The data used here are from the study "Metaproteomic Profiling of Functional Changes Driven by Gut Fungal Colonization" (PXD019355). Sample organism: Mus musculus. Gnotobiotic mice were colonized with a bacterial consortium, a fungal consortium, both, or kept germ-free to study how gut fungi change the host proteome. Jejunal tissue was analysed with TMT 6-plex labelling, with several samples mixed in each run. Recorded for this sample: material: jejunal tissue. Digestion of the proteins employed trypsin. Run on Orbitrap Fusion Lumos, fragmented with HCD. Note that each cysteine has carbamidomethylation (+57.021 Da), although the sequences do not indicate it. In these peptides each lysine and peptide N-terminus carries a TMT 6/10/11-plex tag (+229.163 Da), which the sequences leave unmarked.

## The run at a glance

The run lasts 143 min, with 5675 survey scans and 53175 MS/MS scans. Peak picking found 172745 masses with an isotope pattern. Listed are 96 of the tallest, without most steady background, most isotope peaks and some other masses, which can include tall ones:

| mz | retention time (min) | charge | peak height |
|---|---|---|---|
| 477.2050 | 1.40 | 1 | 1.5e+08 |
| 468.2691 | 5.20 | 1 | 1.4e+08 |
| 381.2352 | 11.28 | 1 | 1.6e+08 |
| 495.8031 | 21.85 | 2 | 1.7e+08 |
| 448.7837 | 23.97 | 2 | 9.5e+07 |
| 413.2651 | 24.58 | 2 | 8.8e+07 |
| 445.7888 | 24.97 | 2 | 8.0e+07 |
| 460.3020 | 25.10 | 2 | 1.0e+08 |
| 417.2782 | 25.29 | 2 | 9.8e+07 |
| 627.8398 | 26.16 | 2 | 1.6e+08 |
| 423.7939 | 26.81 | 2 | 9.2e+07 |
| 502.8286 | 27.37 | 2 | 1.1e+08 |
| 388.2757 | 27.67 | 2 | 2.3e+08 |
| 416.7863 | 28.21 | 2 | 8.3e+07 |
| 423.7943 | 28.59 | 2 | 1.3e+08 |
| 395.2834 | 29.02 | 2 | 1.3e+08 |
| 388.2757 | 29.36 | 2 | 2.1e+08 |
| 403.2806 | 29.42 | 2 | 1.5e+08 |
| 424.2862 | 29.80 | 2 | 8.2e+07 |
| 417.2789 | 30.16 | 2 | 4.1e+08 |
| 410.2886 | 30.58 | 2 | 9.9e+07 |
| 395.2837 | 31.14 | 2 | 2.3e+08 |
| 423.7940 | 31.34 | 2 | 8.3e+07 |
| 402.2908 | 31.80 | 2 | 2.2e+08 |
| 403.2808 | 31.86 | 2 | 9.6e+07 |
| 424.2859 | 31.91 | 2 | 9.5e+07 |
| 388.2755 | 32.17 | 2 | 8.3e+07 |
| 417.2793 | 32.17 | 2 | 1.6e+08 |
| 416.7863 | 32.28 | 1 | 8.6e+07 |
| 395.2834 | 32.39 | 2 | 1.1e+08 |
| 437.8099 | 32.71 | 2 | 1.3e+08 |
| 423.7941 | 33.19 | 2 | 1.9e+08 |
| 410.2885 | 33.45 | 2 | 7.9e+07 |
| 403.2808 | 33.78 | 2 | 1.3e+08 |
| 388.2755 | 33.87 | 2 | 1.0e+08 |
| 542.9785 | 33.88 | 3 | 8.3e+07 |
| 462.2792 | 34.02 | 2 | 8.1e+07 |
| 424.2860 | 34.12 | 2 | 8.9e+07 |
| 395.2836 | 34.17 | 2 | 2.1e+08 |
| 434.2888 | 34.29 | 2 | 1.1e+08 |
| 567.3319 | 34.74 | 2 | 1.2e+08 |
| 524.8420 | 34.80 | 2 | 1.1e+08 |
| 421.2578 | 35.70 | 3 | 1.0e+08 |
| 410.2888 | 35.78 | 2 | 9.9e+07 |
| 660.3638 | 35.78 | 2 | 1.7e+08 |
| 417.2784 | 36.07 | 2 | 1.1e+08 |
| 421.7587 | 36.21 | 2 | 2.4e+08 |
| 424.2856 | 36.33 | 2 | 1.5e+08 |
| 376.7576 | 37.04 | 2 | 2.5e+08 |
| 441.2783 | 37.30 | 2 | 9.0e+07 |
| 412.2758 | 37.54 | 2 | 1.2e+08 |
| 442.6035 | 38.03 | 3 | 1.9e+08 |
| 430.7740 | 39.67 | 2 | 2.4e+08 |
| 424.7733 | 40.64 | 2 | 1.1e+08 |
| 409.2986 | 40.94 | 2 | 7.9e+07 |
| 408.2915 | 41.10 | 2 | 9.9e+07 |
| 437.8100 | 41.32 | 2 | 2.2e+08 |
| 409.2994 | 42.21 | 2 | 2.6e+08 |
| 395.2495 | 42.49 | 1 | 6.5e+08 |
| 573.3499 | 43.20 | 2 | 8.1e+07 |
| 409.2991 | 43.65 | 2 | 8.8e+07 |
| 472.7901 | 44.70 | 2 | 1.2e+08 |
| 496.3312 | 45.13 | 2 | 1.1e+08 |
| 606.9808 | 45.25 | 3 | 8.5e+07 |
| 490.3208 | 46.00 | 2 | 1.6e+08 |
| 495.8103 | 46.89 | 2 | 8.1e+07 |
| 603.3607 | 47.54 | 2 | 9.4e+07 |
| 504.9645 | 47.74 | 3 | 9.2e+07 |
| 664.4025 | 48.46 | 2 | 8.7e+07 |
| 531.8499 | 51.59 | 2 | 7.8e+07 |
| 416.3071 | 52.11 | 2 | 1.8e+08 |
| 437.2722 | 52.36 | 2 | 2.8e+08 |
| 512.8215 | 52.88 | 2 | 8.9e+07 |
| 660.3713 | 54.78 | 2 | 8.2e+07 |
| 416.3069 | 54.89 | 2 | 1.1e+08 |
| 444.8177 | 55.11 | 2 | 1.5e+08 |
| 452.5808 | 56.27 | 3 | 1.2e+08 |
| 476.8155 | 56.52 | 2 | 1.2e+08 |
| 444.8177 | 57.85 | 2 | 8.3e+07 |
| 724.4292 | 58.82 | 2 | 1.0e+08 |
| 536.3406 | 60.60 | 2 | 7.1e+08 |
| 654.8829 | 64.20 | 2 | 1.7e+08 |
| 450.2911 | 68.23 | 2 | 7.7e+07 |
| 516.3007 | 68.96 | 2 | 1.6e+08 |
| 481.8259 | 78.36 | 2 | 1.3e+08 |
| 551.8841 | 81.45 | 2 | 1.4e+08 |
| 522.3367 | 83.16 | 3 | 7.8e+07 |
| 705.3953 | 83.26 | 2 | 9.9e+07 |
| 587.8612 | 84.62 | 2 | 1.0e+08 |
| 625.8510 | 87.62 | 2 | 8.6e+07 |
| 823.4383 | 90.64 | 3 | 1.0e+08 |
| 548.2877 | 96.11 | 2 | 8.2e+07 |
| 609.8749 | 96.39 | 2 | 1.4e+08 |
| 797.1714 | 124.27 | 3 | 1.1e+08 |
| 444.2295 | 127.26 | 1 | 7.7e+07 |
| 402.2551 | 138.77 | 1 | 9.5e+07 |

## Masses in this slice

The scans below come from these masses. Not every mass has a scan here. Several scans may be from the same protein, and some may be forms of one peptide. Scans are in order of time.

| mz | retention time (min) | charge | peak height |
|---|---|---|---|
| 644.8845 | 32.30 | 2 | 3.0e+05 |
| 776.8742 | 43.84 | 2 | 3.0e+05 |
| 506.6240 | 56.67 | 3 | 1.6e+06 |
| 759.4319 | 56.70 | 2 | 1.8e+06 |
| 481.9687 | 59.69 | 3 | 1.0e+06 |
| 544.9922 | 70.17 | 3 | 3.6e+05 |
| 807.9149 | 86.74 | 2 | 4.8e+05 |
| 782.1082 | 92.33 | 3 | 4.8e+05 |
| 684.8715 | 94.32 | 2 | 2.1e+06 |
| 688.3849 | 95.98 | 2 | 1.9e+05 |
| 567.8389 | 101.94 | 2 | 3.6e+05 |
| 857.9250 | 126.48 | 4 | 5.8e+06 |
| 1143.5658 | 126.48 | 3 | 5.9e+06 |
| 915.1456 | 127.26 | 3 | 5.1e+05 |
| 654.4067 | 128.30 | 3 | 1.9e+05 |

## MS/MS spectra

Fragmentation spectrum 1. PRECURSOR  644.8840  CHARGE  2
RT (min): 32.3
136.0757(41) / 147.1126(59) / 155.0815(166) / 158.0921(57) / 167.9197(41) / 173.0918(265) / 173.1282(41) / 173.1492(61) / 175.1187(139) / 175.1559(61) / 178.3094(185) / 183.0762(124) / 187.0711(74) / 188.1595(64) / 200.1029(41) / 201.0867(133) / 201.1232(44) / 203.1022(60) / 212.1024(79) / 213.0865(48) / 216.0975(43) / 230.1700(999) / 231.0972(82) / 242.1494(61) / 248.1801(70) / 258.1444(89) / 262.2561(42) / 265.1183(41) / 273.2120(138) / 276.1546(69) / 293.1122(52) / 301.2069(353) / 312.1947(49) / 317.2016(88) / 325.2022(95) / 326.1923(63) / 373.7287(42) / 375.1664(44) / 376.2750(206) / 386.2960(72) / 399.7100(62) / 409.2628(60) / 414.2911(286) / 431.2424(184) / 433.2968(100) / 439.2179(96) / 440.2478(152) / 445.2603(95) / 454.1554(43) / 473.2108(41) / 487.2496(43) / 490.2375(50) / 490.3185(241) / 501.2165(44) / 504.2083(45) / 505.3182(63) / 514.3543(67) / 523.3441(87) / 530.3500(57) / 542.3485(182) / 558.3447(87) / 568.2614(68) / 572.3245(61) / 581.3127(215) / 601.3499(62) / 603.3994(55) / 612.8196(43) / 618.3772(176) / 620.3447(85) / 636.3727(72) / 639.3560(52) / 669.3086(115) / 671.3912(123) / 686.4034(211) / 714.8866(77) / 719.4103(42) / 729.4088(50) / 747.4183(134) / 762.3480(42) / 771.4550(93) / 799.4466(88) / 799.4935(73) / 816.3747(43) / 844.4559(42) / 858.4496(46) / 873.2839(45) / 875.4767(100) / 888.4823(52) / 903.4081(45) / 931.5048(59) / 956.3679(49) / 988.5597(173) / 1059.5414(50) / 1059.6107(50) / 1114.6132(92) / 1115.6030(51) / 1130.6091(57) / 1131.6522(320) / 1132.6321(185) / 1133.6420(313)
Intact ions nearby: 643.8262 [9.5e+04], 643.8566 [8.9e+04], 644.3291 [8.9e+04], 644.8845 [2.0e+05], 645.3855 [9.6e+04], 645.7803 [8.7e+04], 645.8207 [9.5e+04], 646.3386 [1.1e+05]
Possible identities:
1) ALQEQGGK (confidence 99%)
From: Protein Hook homolog 2 (Hook2, Q7TMK6)
Peaks accounted for: 230.1700: tag ion | 301.2069: b1 | 414.2911: b2 | 490.3185: y3 | 376.2750: y1 | 542.3485: b3 | 618.3772: y4 | 988.5597: y7 | 273.2120: a1 | 747.4183: y5 | 671.3912: b4 | 875.4767: y6 | 433.2968: y2 | 771.4550: a5 | 799.4466: b5 | 386.2960: a2 | 636.3727: parent-NH3 2+ | 514.3543: a3 | 601.3499: y4-NH3 | 729.4088: y5-H2O | 858.4496: y6-NH3
Looks chimeric with: SQLQISNNR, charge 2, m/z 644.86; its peaks: 175.1187: y1 | 445.2603: b2 | 490.2375: y4 | 558.3447: b3 | 686.4034: b4 | 844.4559: y7

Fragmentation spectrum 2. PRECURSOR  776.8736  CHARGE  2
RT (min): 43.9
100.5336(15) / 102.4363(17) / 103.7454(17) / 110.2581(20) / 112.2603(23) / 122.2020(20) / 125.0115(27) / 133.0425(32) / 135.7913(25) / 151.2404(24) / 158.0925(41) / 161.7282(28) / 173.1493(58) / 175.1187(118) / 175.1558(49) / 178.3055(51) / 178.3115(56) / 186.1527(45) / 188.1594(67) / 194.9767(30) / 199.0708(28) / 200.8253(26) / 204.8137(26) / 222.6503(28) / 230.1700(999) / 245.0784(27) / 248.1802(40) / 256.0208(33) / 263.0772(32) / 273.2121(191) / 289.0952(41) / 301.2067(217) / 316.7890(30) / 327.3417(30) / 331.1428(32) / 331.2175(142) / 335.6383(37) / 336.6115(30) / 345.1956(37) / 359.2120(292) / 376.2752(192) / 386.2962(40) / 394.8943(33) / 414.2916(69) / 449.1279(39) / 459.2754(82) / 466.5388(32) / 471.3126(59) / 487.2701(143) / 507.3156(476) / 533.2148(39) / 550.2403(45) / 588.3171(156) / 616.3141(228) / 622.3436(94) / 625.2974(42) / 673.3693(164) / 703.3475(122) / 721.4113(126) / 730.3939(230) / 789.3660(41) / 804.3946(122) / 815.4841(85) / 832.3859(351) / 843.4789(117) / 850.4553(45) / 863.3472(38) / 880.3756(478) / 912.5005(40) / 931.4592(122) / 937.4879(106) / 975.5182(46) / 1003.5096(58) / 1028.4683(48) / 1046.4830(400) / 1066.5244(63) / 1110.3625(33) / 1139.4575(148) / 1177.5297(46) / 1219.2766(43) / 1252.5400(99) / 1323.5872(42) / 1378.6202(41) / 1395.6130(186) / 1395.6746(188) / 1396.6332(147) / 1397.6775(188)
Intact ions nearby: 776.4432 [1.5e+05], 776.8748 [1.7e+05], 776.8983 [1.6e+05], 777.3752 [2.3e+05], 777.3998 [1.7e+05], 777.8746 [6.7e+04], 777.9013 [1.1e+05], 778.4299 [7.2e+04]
Possible identities:
1) AIGSDGLCCQSR (confidence 99%)
From: ATP-dependent RNA helicase DDX1 (Ddx1, Q91VR5)
Peaks accounted for: 230.1700: tag ion | 880.3756: y7 | 730.3939: b6 | 301.2067: b1 | 273.2121: a1 | 673.3693: b5 | 1139.4575: y10 | 175.1187: y1 | 843.4789: b7 | 1252.5400: y11 | 815.4841: a7 | 414.2916: b2 | 471.3126: b3 | 1003.5096: b8 | 975.5182: a8 | 550.2403: y4 | 1378.6202: b11 | 158.0925: y1-NH3 | 386.2962: a2 | 533.2148: y4-NH3 | 449.1279: int. CCQ | 863.3472: y7-NH3 | 133.0425: imm C(cam) | 331.1428: int. GLC

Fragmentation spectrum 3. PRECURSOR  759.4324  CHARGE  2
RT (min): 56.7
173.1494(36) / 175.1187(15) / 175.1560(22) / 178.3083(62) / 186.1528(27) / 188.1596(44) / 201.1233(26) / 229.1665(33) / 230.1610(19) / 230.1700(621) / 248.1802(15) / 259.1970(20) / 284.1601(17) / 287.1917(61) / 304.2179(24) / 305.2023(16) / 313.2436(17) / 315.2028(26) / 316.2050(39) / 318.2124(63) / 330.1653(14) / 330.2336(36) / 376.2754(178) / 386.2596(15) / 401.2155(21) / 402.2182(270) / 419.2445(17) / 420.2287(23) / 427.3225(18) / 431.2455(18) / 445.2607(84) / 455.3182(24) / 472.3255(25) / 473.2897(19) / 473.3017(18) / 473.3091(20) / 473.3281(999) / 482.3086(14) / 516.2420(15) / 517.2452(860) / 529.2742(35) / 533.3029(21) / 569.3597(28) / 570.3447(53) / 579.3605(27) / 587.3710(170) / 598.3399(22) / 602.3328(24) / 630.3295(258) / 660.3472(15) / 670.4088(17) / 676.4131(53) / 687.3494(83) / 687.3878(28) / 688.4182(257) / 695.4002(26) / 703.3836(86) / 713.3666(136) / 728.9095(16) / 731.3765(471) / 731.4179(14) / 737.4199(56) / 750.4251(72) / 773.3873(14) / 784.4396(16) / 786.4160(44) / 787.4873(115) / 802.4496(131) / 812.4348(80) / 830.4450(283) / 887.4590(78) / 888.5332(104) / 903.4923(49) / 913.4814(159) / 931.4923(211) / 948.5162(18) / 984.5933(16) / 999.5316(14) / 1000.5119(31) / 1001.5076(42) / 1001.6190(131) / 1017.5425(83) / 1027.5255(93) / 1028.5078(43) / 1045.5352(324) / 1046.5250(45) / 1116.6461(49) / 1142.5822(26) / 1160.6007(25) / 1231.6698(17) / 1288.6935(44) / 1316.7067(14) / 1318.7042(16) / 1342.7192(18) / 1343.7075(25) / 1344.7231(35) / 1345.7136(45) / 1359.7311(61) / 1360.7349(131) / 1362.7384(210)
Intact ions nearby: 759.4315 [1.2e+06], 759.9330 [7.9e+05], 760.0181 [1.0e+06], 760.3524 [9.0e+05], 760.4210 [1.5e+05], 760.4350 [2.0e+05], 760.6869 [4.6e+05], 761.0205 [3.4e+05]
Possible identities:
1) GDDLTVTNPK (confidence 99%)
From: Alpha-enolase (Eno1, P17182) (or a close relative)
Peaks accounted for: 473.3281: y2 | 517.2452: b3 | 230.1700: tag ion | 731.3765: b5 | 1045.5352: b8 | 830.4450: b6 | 402.2182: b2 | 630.3295: b4 | 688.4182: y4 | 931.4923: b7 | 376.2754: y1 | 587.3710: y3 | 913.4814: b7-H2O | 713.3666: b5-H2O | 1001.6190: y7 | 802.4496: a6 | 787.4873: y5 | 888.5332: y6 | 1027.5255: b8-H2O | 703.3836: a5 | 1017.5425: a8 | 812.4348: b6-H2O | 750.4251: parent-H2O 2+ | 287.1917: b1 | 570.3447: y3-NH3 | 1116.6461: y8 | 903.4923: a7 | 1028.5078: b8-NH3 | 569.3597: y3-H2O | 1142.5822: b9 | 201.1233: int. TV | 602.3328: a4 | 455.3182: y2-H2O | 259.1970: a1 | 1231.6698: y9 | 670.4088: y4-H2O | 984.5933: y7-NH3 | 330.1653: int. DLT

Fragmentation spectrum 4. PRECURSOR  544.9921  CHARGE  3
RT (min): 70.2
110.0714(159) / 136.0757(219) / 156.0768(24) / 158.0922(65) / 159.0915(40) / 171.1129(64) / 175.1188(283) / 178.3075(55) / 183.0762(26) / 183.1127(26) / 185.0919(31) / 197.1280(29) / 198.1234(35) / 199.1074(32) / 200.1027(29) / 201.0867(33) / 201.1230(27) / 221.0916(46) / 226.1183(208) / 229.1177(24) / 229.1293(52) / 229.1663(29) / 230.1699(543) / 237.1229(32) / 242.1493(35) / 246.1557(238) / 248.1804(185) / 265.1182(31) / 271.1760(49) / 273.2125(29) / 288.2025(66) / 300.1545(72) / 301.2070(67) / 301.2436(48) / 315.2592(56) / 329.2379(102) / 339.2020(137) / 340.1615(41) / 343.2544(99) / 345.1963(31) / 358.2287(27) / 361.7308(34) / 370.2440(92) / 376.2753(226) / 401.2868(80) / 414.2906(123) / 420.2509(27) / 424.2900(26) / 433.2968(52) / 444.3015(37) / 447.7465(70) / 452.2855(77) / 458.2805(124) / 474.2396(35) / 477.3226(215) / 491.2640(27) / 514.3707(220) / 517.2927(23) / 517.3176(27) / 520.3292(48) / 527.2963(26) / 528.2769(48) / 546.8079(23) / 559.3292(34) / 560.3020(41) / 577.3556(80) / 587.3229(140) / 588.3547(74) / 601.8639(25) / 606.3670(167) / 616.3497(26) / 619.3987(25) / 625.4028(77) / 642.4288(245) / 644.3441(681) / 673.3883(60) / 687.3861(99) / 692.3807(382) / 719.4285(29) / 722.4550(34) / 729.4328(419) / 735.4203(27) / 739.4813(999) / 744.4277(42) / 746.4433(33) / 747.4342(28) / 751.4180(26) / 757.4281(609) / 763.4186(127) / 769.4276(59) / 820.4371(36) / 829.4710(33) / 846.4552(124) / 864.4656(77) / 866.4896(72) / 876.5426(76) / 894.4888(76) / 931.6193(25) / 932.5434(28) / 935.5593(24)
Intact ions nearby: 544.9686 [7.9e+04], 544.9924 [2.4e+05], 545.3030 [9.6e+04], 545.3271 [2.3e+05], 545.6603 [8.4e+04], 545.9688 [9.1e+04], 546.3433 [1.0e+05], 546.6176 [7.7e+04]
Possible identities:
1) VEEGLHPQIIIR (confidence 99%)
From: T-complex protein 1 subunit eta (Cct7, P80313)
Peaks accounted for: 739.4813: y6 | 644.3441: b4 | 757.4281: b5 | 230.1699: tag ion | 729.4328: a5 | 175.1188: y1 | 642.4288: y5 | 514.3707: y4 | 226.1183: int. PQ | 110.0714: imm H | 587.3229: b3 | 339.2020: int. PQI | 458.2805: b2 | 329.2379: b1 | 370.2440: y6 2+ | 401.2868: y3 | 625.4028: y5-NH3 | 452.2855: int. PQII | 894.4888: b6 | 876.5426: y7 | 300.1545: int. EGL | 866.4896: a6 | 447.7465: b6 2+ | 288.2025: y2 | 158.0922: y1-NH3 | 171.1129: int. GL | 673.3883: b10 2+ | 271.1760: y2-NH3 | 301.2436: a1 | 560.3020: b8 2+ | 198.1234: int. PQ-CO | 242.1493: int. QI | 361.7308: y6-NH3 2+ | 722.4550: y6-NH3 | 559.3292: a3 | 616.3497: a4

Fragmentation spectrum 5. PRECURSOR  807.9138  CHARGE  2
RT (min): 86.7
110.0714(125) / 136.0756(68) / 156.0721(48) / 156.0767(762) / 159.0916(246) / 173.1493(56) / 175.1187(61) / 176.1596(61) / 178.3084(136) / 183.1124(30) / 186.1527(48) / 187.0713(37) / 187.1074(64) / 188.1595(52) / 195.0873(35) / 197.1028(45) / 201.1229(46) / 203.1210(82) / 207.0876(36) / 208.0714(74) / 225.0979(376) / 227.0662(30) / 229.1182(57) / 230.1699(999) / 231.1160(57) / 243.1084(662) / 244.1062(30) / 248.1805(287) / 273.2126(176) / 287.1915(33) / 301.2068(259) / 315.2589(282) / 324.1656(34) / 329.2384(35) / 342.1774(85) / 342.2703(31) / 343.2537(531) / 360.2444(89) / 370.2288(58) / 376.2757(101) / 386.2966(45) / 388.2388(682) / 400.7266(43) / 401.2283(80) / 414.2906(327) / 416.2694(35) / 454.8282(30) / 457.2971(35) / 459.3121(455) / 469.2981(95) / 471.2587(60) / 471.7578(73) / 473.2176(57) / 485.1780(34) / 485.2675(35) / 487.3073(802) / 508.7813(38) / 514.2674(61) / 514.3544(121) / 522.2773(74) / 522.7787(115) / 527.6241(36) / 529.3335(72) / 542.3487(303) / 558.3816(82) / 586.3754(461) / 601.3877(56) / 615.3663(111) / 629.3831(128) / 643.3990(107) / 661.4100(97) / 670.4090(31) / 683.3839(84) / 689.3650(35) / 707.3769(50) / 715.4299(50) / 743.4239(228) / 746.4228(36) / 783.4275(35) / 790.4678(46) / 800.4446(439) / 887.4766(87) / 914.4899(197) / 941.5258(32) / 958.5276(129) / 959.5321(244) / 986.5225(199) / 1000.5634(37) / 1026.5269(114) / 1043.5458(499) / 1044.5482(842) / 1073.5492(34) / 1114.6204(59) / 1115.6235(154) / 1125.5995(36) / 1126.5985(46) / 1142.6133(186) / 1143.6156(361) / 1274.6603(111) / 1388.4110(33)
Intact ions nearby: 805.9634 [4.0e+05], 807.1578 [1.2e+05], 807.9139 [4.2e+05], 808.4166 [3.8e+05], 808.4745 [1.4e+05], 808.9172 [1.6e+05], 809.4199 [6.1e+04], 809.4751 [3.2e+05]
Possible identities:
1) LAQSNGWGVMVSH (confidence 99%)
From: Alpha-enolase (Eno1, P17182) (or a close relative)
Peaks accounted for: 230.1699: tag ion | 156.0767: y1 | 243.1084: y2 | 343.2537: b1 | 1043.5458: b8 | 800.4446: b6 | 225.0979: y2-H2O | 414.2906: b2 | 542.3487: b3 | 315.2589: a1 | 159.0916: imm W | 743.4239: b5 | 986.5225: b7 | 1142.6133: b9 | 958.5276: a7 | 629.3831: b4 | 110.0714: imm H | 514.3544: a3 | 1026.5269: b8-NH3 | 342.1774: y3 | 1114.6204: a9 | 473.2176: y4 | 601.3877: a4 | 715.4299: a5 | 386.2966: a2 | 324.1656: y3-H2O

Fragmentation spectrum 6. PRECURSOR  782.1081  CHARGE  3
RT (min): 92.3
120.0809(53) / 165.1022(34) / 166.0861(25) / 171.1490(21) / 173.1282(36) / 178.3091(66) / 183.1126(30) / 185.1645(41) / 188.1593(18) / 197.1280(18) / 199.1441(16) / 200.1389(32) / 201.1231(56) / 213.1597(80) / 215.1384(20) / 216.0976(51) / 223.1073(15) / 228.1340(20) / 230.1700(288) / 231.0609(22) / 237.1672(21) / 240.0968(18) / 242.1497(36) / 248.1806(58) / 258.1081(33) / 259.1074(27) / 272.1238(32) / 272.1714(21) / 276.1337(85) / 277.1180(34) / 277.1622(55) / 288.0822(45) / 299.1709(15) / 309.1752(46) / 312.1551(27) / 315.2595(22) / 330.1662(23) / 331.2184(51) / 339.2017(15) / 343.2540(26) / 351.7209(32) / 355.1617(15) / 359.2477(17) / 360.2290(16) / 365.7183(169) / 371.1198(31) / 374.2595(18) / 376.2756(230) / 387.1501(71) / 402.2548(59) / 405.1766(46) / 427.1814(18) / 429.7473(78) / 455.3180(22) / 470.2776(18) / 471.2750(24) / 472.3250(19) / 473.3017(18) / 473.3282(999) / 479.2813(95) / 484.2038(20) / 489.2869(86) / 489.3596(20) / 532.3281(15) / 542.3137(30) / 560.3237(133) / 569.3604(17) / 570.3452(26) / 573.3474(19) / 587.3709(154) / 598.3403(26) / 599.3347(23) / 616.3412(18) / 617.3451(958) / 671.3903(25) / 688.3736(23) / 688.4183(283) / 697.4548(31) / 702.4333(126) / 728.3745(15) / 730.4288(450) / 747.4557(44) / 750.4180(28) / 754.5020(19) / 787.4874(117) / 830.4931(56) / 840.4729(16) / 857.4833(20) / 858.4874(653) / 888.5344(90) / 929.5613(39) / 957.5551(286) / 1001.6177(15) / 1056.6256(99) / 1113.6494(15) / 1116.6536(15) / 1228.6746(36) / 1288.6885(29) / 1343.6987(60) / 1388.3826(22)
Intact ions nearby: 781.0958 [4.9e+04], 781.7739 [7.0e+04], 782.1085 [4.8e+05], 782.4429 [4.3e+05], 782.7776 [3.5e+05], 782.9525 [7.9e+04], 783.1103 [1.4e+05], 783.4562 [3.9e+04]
Against scan 3, this peptide measures about 826.45 Da heavier. The peaks in common include that scan's y1, y2, y3, y4, y5, y6, y7 and y8. Shifted by that mass: that scan's b1 to 1113.6494 (b10 here), b2 to 1228.6746 (b11 here), b3 to 1343.6987 (b12 here).
Possible identities:
1) TASAGIQVVGDDLTVTNPK (confidence 99%)
From: Alpha-enolase (Eno1, P17182)
Peaks accounted for: 473.3282: y2 | 617.3451: b5 | 858.4874: b7 | 730.4288: b6 | 230.1700: tag ion | 957.5551: b8 | 688.4183: y4 | 376.2756: y1 | 587.3709: y3 | 560.3237: b4 | 702.4333: a6 | 787.4874: y5 | 1056.6256: b9 | 888.5344: y6 | 489.2869: b3 | 387.1501: int. VGDD | 1343.6987: b12 | 402.2548: b2 | 201.1231: int. TV | 830.4931: a7 | 216.0976: int. TN | 331.2184: b1 | 288.0822: int. GDD | 929.5613: a8 | 1228.6746: b11 | 173.1282: int. TV-CO | 242.1497: int. IQ | 272.1238: int. VGD | 200.1389: int. QV-CO | 183.1126: int. TV-H2O | 542.3137: b4-H2O | 1288.6885: y10 | 312.1551: int. DLT-H2O | 570.3452: y3-NH3 | 671.3903: y4-NH3 | 471.2750: b3-H2O | 599.3347: b5-H2O | 330.1662: int. DLT | 231.0609: int. DD | 455.3180: y2-H2O | 171.1490: int. VV-CO | 237.1672: y2 2+ | 228.1340: int. QV | 215.1384: int. LT | 197.1280: int. LT-H2O | 374.2595: a2 | 616.3412: y9 2+ | 359.2477: y1-NH3 | 569.3604: y3-H2O | 199.1441: int. VV | 840.4729: b7-H2O | 1113.6494: b10 | 299.1709: int. GIQ | 1001.6177: y7 | 532.3281: a4 | 1116.6536: y8

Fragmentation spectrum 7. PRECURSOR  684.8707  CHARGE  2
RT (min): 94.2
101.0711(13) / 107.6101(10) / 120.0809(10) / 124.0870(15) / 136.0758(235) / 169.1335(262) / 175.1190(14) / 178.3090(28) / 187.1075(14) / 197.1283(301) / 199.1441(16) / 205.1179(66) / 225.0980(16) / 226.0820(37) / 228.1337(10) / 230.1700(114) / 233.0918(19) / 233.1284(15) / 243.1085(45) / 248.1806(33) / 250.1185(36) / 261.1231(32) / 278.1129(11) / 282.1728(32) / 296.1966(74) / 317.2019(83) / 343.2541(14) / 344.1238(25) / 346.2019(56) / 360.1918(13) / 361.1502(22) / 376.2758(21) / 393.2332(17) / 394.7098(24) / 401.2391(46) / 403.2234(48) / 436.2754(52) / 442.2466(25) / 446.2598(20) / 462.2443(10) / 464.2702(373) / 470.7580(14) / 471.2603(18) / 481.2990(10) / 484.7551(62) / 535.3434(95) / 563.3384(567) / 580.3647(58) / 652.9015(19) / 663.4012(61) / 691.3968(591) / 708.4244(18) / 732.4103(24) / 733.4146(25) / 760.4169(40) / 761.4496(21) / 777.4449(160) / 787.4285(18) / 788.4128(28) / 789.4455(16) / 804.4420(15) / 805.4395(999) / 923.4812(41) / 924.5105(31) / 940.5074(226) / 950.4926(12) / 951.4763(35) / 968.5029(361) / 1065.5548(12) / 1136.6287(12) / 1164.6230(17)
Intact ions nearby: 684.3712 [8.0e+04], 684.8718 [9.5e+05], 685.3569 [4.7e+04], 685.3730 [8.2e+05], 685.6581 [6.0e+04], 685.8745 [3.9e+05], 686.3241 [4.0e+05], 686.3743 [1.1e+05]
Possible identities:
1) SFVQNYPVVS (confidence 99%)
From: Alpha-enolase (Eno1, P17182)
Peaks accounted for: 805.4395: b5 | 691.3968: b4 | 563.3384: b3 | 464.2702: b2 | 968.5029: b6 | 197.1283: int. PV | 169.1335: int. PV-CO | 136.0758: imm Y | 940.5074: a6 | 777.4449: a5 | 230.1700: tag ion | 535.3434: a3 | 317.2019: b1 | 296.1966: int. PVV | 205.1179: y2 | 663.4012: a4 | 436.2754: a2 | 401.2391: y4 | 243.1085: int. QN | 250.1185: int. NY-CO | 951.4763: b6-NH3 | 261.1231: int. YP | 788.4128: b5-NH3 | 446.2598: b2-H2O | 787.4285: b5-H2O | 1164.6230: b8 | 199.1441: int. VV | 233.1284: int. YP-CO | 187.1075: y2-H2O | 360.1918: int. YPV | 101.0711: imm Q | 950.4926: b6-H2O | 1065.5548: b7 | 1136.6287: a8 | 278.1129: int. NY | 120.0809: imm F | 228.1337: int. VQ

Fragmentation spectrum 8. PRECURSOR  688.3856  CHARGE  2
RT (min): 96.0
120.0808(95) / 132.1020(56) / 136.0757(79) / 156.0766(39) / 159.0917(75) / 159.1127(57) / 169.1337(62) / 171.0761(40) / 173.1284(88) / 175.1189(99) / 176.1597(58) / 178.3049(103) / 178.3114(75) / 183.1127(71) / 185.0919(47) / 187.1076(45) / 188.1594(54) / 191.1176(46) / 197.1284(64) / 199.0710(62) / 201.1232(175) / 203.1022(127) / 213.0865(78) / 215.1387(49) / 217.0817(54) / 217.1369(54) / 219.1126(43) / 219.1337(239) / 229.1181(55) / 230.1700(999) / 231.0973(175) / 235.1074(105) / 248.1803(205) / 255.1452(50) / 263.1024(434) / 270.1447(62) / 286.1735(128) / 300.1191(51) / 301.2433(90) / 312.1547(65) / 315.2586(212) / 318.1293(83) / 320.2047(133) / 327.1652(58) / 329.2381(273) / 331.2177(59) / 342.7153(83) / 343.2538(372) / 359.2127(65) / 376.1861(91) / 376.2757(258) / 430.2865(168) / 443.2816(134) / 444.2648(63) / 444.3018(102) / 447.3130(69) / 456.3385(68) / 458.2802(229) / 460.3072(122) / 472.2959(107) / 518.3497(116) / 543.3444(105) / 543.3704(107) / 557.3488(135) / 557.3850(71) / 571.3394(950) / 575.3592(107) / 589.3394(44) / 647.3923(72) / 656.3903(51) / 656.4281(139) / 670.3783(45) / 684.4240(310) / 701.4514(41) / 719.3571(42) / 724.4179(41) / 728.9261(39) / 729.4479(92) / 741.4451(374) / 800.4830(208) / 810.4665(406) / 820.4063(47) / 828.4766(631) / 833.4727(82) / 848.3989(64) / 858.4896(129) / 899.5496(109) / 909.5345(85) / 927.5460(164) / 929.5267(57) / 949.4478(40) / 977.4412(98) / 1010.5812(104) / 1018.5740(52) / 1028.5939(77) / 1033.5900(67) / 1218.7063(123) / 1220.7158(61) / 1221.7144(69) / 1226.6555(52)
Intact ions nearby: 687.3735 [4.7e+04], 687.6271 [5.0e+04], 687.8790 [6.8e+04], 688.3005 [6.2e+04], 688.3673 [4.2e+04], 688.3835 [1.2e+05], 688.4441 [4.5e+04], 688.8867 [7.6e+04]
Possible identities:
1) VNQIGSVTESL (confidence 50%)
2) VNQIGSVTESI (confidence 50%)
From: Alpha-enolase (Eno1, P17182) (or a close relative)
Fragments explained for the first candidate: 230.1700: tag ion | 571.3394: b3 | 828.4766: b6 | 810.4665: b6-H2O | 741.4451: b5 | 684.4240: b4 | 329.2381: b1 | 219.1337: y2 | 800.4830: a6 | 201.1232: y2-H2O | 927.5460: b7 | 656.4281: a4 | 443.2816: b2 | 899.5496: a7 | 543.3444: a3 | 1010.5812: b8-H2O | 301.2433: a1 | 909.5345: b7-H2O | 318.1293: int. TES | 1028.5939: b8 | 132.1020: y1 | 1226.6555: b10-H2O | 300.1191: int. TES-H2O | 724.4179: b5-NH3

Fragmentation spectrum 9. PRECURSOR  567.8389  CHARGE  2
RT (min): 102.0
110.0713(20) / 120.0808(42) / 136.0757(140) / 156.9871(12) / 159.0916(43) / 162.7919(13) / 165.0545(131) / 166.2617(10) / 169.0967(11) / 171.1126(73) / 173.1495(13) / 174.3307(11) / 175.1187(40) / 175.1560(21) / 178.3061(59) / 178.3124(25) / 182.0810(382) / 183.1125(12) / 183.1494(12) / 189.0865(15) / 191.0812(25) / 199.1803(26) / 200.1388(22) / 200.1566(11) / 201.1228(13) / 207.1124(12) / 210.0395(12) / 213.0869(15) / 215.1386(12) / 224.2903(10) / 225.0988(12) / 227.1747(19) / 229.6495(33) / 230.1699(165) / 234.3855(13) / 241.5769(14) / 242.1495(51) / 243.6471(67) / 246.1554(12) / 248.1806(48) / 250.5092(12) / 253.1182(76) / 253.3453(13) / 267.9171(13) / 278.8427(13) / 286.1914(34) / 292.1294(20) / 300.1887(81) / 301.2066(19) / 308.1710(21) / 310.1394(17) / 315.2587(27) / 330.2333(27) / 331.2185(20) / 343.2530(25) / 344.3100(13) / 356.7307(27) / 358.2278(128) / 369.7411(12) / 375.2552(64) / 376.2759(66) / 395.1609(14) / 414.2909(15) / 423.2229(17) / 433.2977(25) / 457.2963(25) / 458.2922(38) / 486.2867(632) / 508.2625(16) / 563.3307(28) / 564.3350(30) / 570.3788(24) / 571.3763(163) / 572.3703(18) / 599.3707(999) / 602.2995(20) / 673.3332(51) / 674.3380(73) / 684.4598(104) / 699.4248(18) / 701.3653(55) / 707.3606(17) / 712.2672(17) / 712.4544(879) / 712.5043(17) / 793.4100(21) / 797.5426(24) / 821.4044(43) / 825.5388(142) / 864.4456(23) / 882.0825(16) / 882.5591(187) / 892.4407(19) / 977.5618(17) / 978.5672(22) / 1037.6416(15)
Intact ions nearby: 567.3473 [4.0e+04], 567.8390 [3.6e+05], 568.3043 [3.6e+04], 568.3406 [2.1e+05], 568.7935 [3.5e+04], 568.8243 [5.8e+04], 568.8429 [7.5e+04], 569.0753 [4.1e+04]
Possible identities:
1) QQLLIGAY (confidence 99%)
From: T-complex protein 1 subunit eta (Cct7, P80313)
Peaks accounted for: 599.3707: b3 | 712.4544: b4 | 486.2867: b2 | 182.0810: y1 | 882.5591: b6 | 230.1699: tag ion | 571.3763: a3 | 825.5388: b5 | 136.0757: imm Y | 358.2278: b1 | 684.4598: a4 | 253.1182: y2 | 171.1126: int. IG | 242.1495: int. QL | 458.2922: a2 | 330.2333: a1 | 199.1803: int. LL-CO | 797.5426: a5 | 292.1294: y3-H2O | 227.1747: int. LL | 310.1394: y3 | 423.2229: y4

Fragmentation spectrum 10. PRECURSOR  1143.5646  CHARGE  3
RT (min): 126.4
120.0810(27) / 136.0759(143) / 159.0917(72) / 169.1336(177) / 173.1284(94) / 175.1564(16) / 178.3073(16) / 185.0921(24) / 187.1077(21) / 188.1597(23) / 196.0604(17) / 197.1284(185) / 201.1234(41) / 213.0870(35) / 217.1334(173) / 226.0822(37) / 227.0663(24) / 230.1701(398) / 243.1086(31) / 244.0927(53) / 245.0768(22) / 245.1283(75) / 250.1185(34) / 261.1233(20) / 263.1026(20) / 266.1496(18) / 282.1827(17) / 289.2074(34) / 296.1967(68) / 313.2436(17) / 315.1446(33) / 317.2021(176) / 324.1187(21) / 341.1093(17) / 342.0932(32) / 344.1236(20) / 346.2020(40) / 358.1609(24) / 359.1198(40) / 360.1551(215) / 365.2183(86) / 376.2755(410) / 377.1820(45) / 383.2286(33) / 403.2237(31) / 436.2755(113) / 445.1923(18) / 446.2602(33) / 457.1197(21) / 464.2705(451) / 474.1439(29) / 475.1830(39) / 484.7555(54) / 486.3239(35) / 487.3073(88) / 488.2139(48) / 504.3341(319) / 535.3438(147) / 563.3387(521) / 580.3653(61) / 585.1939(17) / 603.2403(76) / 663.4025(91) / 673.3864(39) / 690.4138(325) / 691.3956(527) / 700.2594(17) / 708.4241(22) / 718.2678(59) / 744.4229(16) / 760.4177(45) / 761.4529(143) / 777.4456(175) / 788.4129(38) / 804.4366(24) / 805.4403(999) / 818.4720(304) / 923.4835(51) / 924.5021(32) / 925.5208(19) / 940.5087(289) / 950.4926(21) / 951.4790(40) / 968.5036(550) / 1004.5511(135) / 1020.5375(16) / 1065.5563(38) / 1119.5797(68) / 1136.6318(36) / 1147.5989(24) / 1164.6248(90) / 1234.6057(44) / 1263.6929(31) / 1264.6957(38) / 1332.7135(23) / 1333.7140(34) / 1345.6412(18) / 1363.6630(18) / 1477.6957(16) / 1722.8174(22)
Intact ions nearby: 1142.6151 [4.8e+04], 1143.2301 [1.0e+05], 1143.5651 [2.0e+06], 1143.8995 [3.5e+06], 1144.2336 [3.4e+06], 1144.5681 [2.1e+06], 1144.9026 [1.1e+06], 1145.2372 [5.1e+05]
Relative to scan 7, the neutral mass is about 2059.95 Da heavier. The peaks in common include that scan's b1, b2, b3, b4, b5, b6, b7 and b8.
Possible identities:
1) SFVQNYPVVSIEDPFDQDDWGAWQK (confidence 99%)
From: Alpha-enolase (Eno1, P17182)
Peaks accounted for: 805.4403: b5 | 968.5036: b6 | 691.3956: b4 | 563.3387: b3 | 464.2705: b2 | 376.2755: y1 | 230.1701: tag ion | 690.4138: y3 | 504.3341: y2 | 818.4720: y5 | 940.5087: a6 | 360.1551: int. DPF | 197.1284: int. PV | 169.1336: int. PV-CO | 317.2021: b1 | 777.4456: a5 | 217.1334: int. PF-CO | 535.3438: a3 | 761.4529: y4 | 136.0759: imm Y | 1004.5511: y6 | 436.2755: a2 | 173.1284: int. SI-CO | 663.4025: a4 | 1164.6248: b8 | 487.3073: y2-NH3 | 603.2403: int. PFDQD | 245.1283: int. PF | 159.0917: imm W | 296.1967: int. PVV | 1119.5797: y7 | 718.2678: int. PFDQDD | 244.0927: int. DQ | 488.2139: int. PFDQ | 1234.6057: y8 | 201.1234: int. SI | 951.4790: b6-NH3 | 359.1198: int. DQD | 673.3864: b4-H2O | 475.1830: int. DPFD | 1065.5563: b7 | 1264.6957: b9 isotope | 788.4129: b5-NH3 | 1136.6318: a8 | 213.0870: int. DP | 486.3239: y2-H2O | 1333.7140: b10-H2O isotope | 289.2074: a1 | 383.2286: int. PVVS | 315.1446: int. WQ | 446.2602: b2-H2O | 243.1086: int. QN | 1263.6929: b9 | 474.1439: int. DQDD | 120.0810: imm F | 185.0921: int. DP-CO | 1147.5989: b8-NH3 | 358.1609: int. IED | 227.0663: int. ED-H2O | 1332.7135: b10-H2O | 245.0768: int. ED | 950.4926: b6-H2O | 187.1077: int. VS | 263.1026: int. FD | 261.1233: int. YP | 1345.6412: y9-NH3 | 445.1923: int. SIED | 744.4229: y4-NH3 | 1477.6957: y10

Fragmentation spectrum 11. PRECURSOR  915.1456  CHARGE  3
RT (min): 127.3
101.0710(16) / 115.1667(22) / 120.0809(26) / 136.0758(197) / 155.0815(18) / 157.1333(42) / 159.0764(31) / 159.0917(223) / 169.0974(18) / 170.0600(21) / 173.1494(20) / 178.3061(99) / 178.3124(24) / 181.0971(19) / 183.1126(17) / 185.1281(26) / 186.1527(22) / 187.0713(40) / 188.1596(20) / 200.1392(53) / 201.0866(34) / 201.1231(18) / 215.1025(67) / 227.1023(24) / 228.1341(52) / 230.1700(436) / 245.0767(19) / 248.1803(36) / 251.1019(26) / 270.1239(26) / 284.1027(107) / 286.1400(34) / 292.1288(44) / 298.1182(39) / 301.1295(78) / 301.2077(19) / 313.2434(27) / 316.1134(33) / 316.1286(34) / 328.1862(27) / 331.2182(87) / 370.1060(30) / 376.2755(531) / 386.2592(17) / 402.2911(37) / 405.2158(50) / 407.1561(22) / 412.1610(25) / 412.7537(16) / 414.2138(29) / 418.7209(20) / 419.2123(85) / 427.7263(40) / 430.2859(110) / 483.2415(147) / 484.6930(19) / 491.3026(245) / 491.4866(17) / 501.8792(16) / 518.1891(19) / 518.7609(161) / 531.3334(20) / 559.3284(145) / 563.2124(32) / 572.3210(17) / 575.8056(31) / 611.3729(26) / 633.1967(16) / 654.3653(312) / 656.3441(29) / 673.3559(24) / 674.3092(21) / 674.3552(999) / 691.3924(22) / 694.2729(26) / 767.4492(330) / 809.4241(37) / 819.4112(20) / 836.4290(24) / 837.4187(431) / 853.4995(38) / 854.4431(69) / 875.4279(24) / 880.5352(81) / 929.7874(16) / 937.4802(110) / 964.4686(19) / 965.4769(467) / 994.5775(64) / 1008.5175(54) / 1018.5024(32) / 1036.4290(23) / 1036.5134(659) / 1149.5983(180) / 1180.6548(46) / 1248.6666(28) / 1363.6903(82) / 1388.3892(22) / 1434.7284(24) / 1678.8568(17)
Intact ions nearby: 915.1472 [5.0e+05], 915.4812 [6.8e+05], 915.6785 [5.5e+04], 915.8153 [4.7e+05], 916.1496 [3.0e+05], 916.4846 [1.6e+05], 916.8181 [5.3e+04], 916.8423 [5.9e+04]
Possible identities:
1) TVEDYQAIVDAEWNILYDK (confidence 99%)
From: T-complex protein 1 subunit eta (Cct7, P80313)
Peaks accounted for: 674.3552: b4 | 1036.5134: b7 | 376.2755: y1 | 965.4769: b6 | 230.1700: tag ion | 837.4187: b5 | 767.4492: y4 | 654.3653: y3 | 491.3026: y2 | 159.0917: imm W | 136.0758: imm Y | 1149.5983: b8 | 559.3284: b3 | 937.4802: a6 | 430.2859: b2 | 331.2182: b1 | 1363.6903: b10 | 880.5352: y5 | 301.1295: int. WN | 215.1025: int. VD | 994.5775: y6 | 1008.5175: a7 | 200.1392: int. NI-CO | 228.1341: int. NI | 1180.6548: y7 | 292.1288: int. YQ | 157.1333: int. AI-CO | 187.0713: int. DA | 298.1182: int. EW-H2O | 809.4241: a5 | 402.2911: a2 | 286.1400: int. VDA | 201.0866: int. AE | 316.1286: int. EW | 316.1134: int. DAE | 1018.5024: b7-H2O | 159.0764: int. DA-CO | 414.2138: int. WNI | 656.3441: b4-H2O | 1248.6666: b9 | 328.1862: int. IVD | 185.1281: int. AI | 1434.7284: b11 | 407.1561: int. DYQ | 531.3334: a3 | 819.4112: b5-H2O | 245.0767: int. ED | 101.0710: imm Q

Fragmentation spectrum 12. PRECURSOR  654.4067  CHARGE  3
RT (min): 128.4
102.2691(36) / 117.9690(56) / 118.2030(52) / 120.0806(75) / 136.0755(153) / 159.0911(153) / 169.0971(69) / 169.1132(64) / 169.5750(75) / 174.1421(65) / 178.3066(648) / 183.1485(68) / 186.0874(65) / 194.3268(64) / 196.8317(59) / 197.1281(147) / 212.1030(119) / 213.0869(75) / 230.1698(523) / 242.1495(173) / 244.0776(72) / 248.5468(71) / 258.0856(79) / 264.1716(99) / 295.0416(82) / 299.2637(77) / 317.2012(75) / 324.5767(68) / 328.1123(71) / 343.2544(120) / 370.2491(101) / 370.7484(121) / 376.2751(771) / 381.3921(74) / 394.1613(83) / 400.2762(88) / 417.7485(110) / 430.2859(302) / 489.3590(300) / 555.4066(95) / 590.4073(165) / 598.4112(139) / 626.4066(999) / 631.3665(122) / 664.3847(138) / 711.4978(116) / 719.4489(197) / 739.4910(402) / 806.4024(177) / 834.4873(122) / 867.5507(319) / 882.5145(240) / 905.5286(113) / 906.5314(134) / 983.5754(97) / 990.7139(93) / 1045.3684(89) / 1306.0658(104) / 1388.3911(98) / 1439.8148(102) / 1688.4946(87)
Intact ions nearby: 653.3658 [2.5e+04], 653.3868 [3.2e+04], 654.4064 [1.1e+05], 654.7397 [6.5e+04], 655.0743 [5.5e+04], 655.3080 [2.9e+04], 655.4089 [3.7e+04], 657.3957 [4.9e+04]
Possible identities:
1) SIPVIQIVYETLK (confidence 99%)
From: ATP-dependent RNA helicase DDX1 (Ddx1, Q91VR5)
Peaks accounted for: 626.4066: b4 | 376.2751: y1 | 230.1698: tag ion | 739.4910: b5 | 867.5507: b6 | 430.2859: b2 | 489.3590: y2 | 882.5145: y5 | 719.4489: y4 | 242.1495: int. IQ | 590.4073: y3 | 136.0755: imm Y | 197.1281: int. PV | 598.4112: a4 | 711.4978: a5 | 394.1613: int. YET | 317.2012: b1

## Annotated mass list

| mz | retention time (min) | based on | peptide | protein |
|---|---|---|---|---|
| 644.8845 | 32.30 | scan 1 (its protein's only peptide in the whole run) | ALQEQGGK | Hook2 (rests on one peptide) |
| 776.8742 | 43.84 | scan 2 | AIGSDGLCCQSR | Ddx1 |
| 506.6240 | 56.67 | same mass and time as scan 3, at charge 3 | GDDLTVTNPK | Eno1 (or a close relative) |
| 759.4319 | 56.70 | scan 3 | GDDLTVTNPK | Eno1 (or a close relative) |
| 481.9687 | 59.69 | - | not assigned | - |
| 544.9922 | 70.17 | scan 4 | VEEGLHPQIIIR | Cct7 |
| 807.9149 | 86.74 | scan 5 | LAQSNGWGVMVSH | Eno1 (or a close relative) |
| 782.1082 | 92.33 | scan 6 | TASAGIQVVGDDLTVTNPK | Eno1 |
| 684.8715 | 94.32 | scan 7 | SFVQNYPVVS | Eno1 |
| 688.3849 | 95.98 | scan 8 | VNQIGSVTESL (I or L uncertain) | Eno1 (or a close relative) |
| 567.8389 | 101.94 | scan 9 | QQLLIGAY | Cct7 |
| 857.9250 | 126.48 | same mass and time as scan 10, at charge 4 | SFVQNYPVVSIEDPFDQDDWGAWQK | Eno1 |
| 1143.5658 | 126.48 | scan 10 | SFVQNYPVVSIEDPFDQDDWGAWQK | Eno1 |
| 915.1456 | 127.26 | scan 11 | TVEDYQAIVDAEWNILYDK | Cct7 |
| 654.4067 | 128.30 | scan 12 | SIPVIQIVYETLK | Ddx1 |

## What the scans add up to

- Scans 2 and 12: 2 peptides of ATP-dependent RNA helicase DDX1 (Ddx1, Q91VR5). These scans cover residues 57-69 and 103-114 of its 740 residues.
- Scans 3, 5, 6, 7, 8 and 10: 6 peptides of Alpha-enolase (Eno1, P17182). These scans cover residues 282-306, 308-326, 344-354 and 359-371 of its 434 residues. 3 of the peptides could also come from a close relative.
- Scans 4, 9 and 11: 3 peptides of T-complex protein 1 subunit eta (Cct7, P80313). These scans cover residues 112-123, 259-277 and 431-438 of its 544 residues.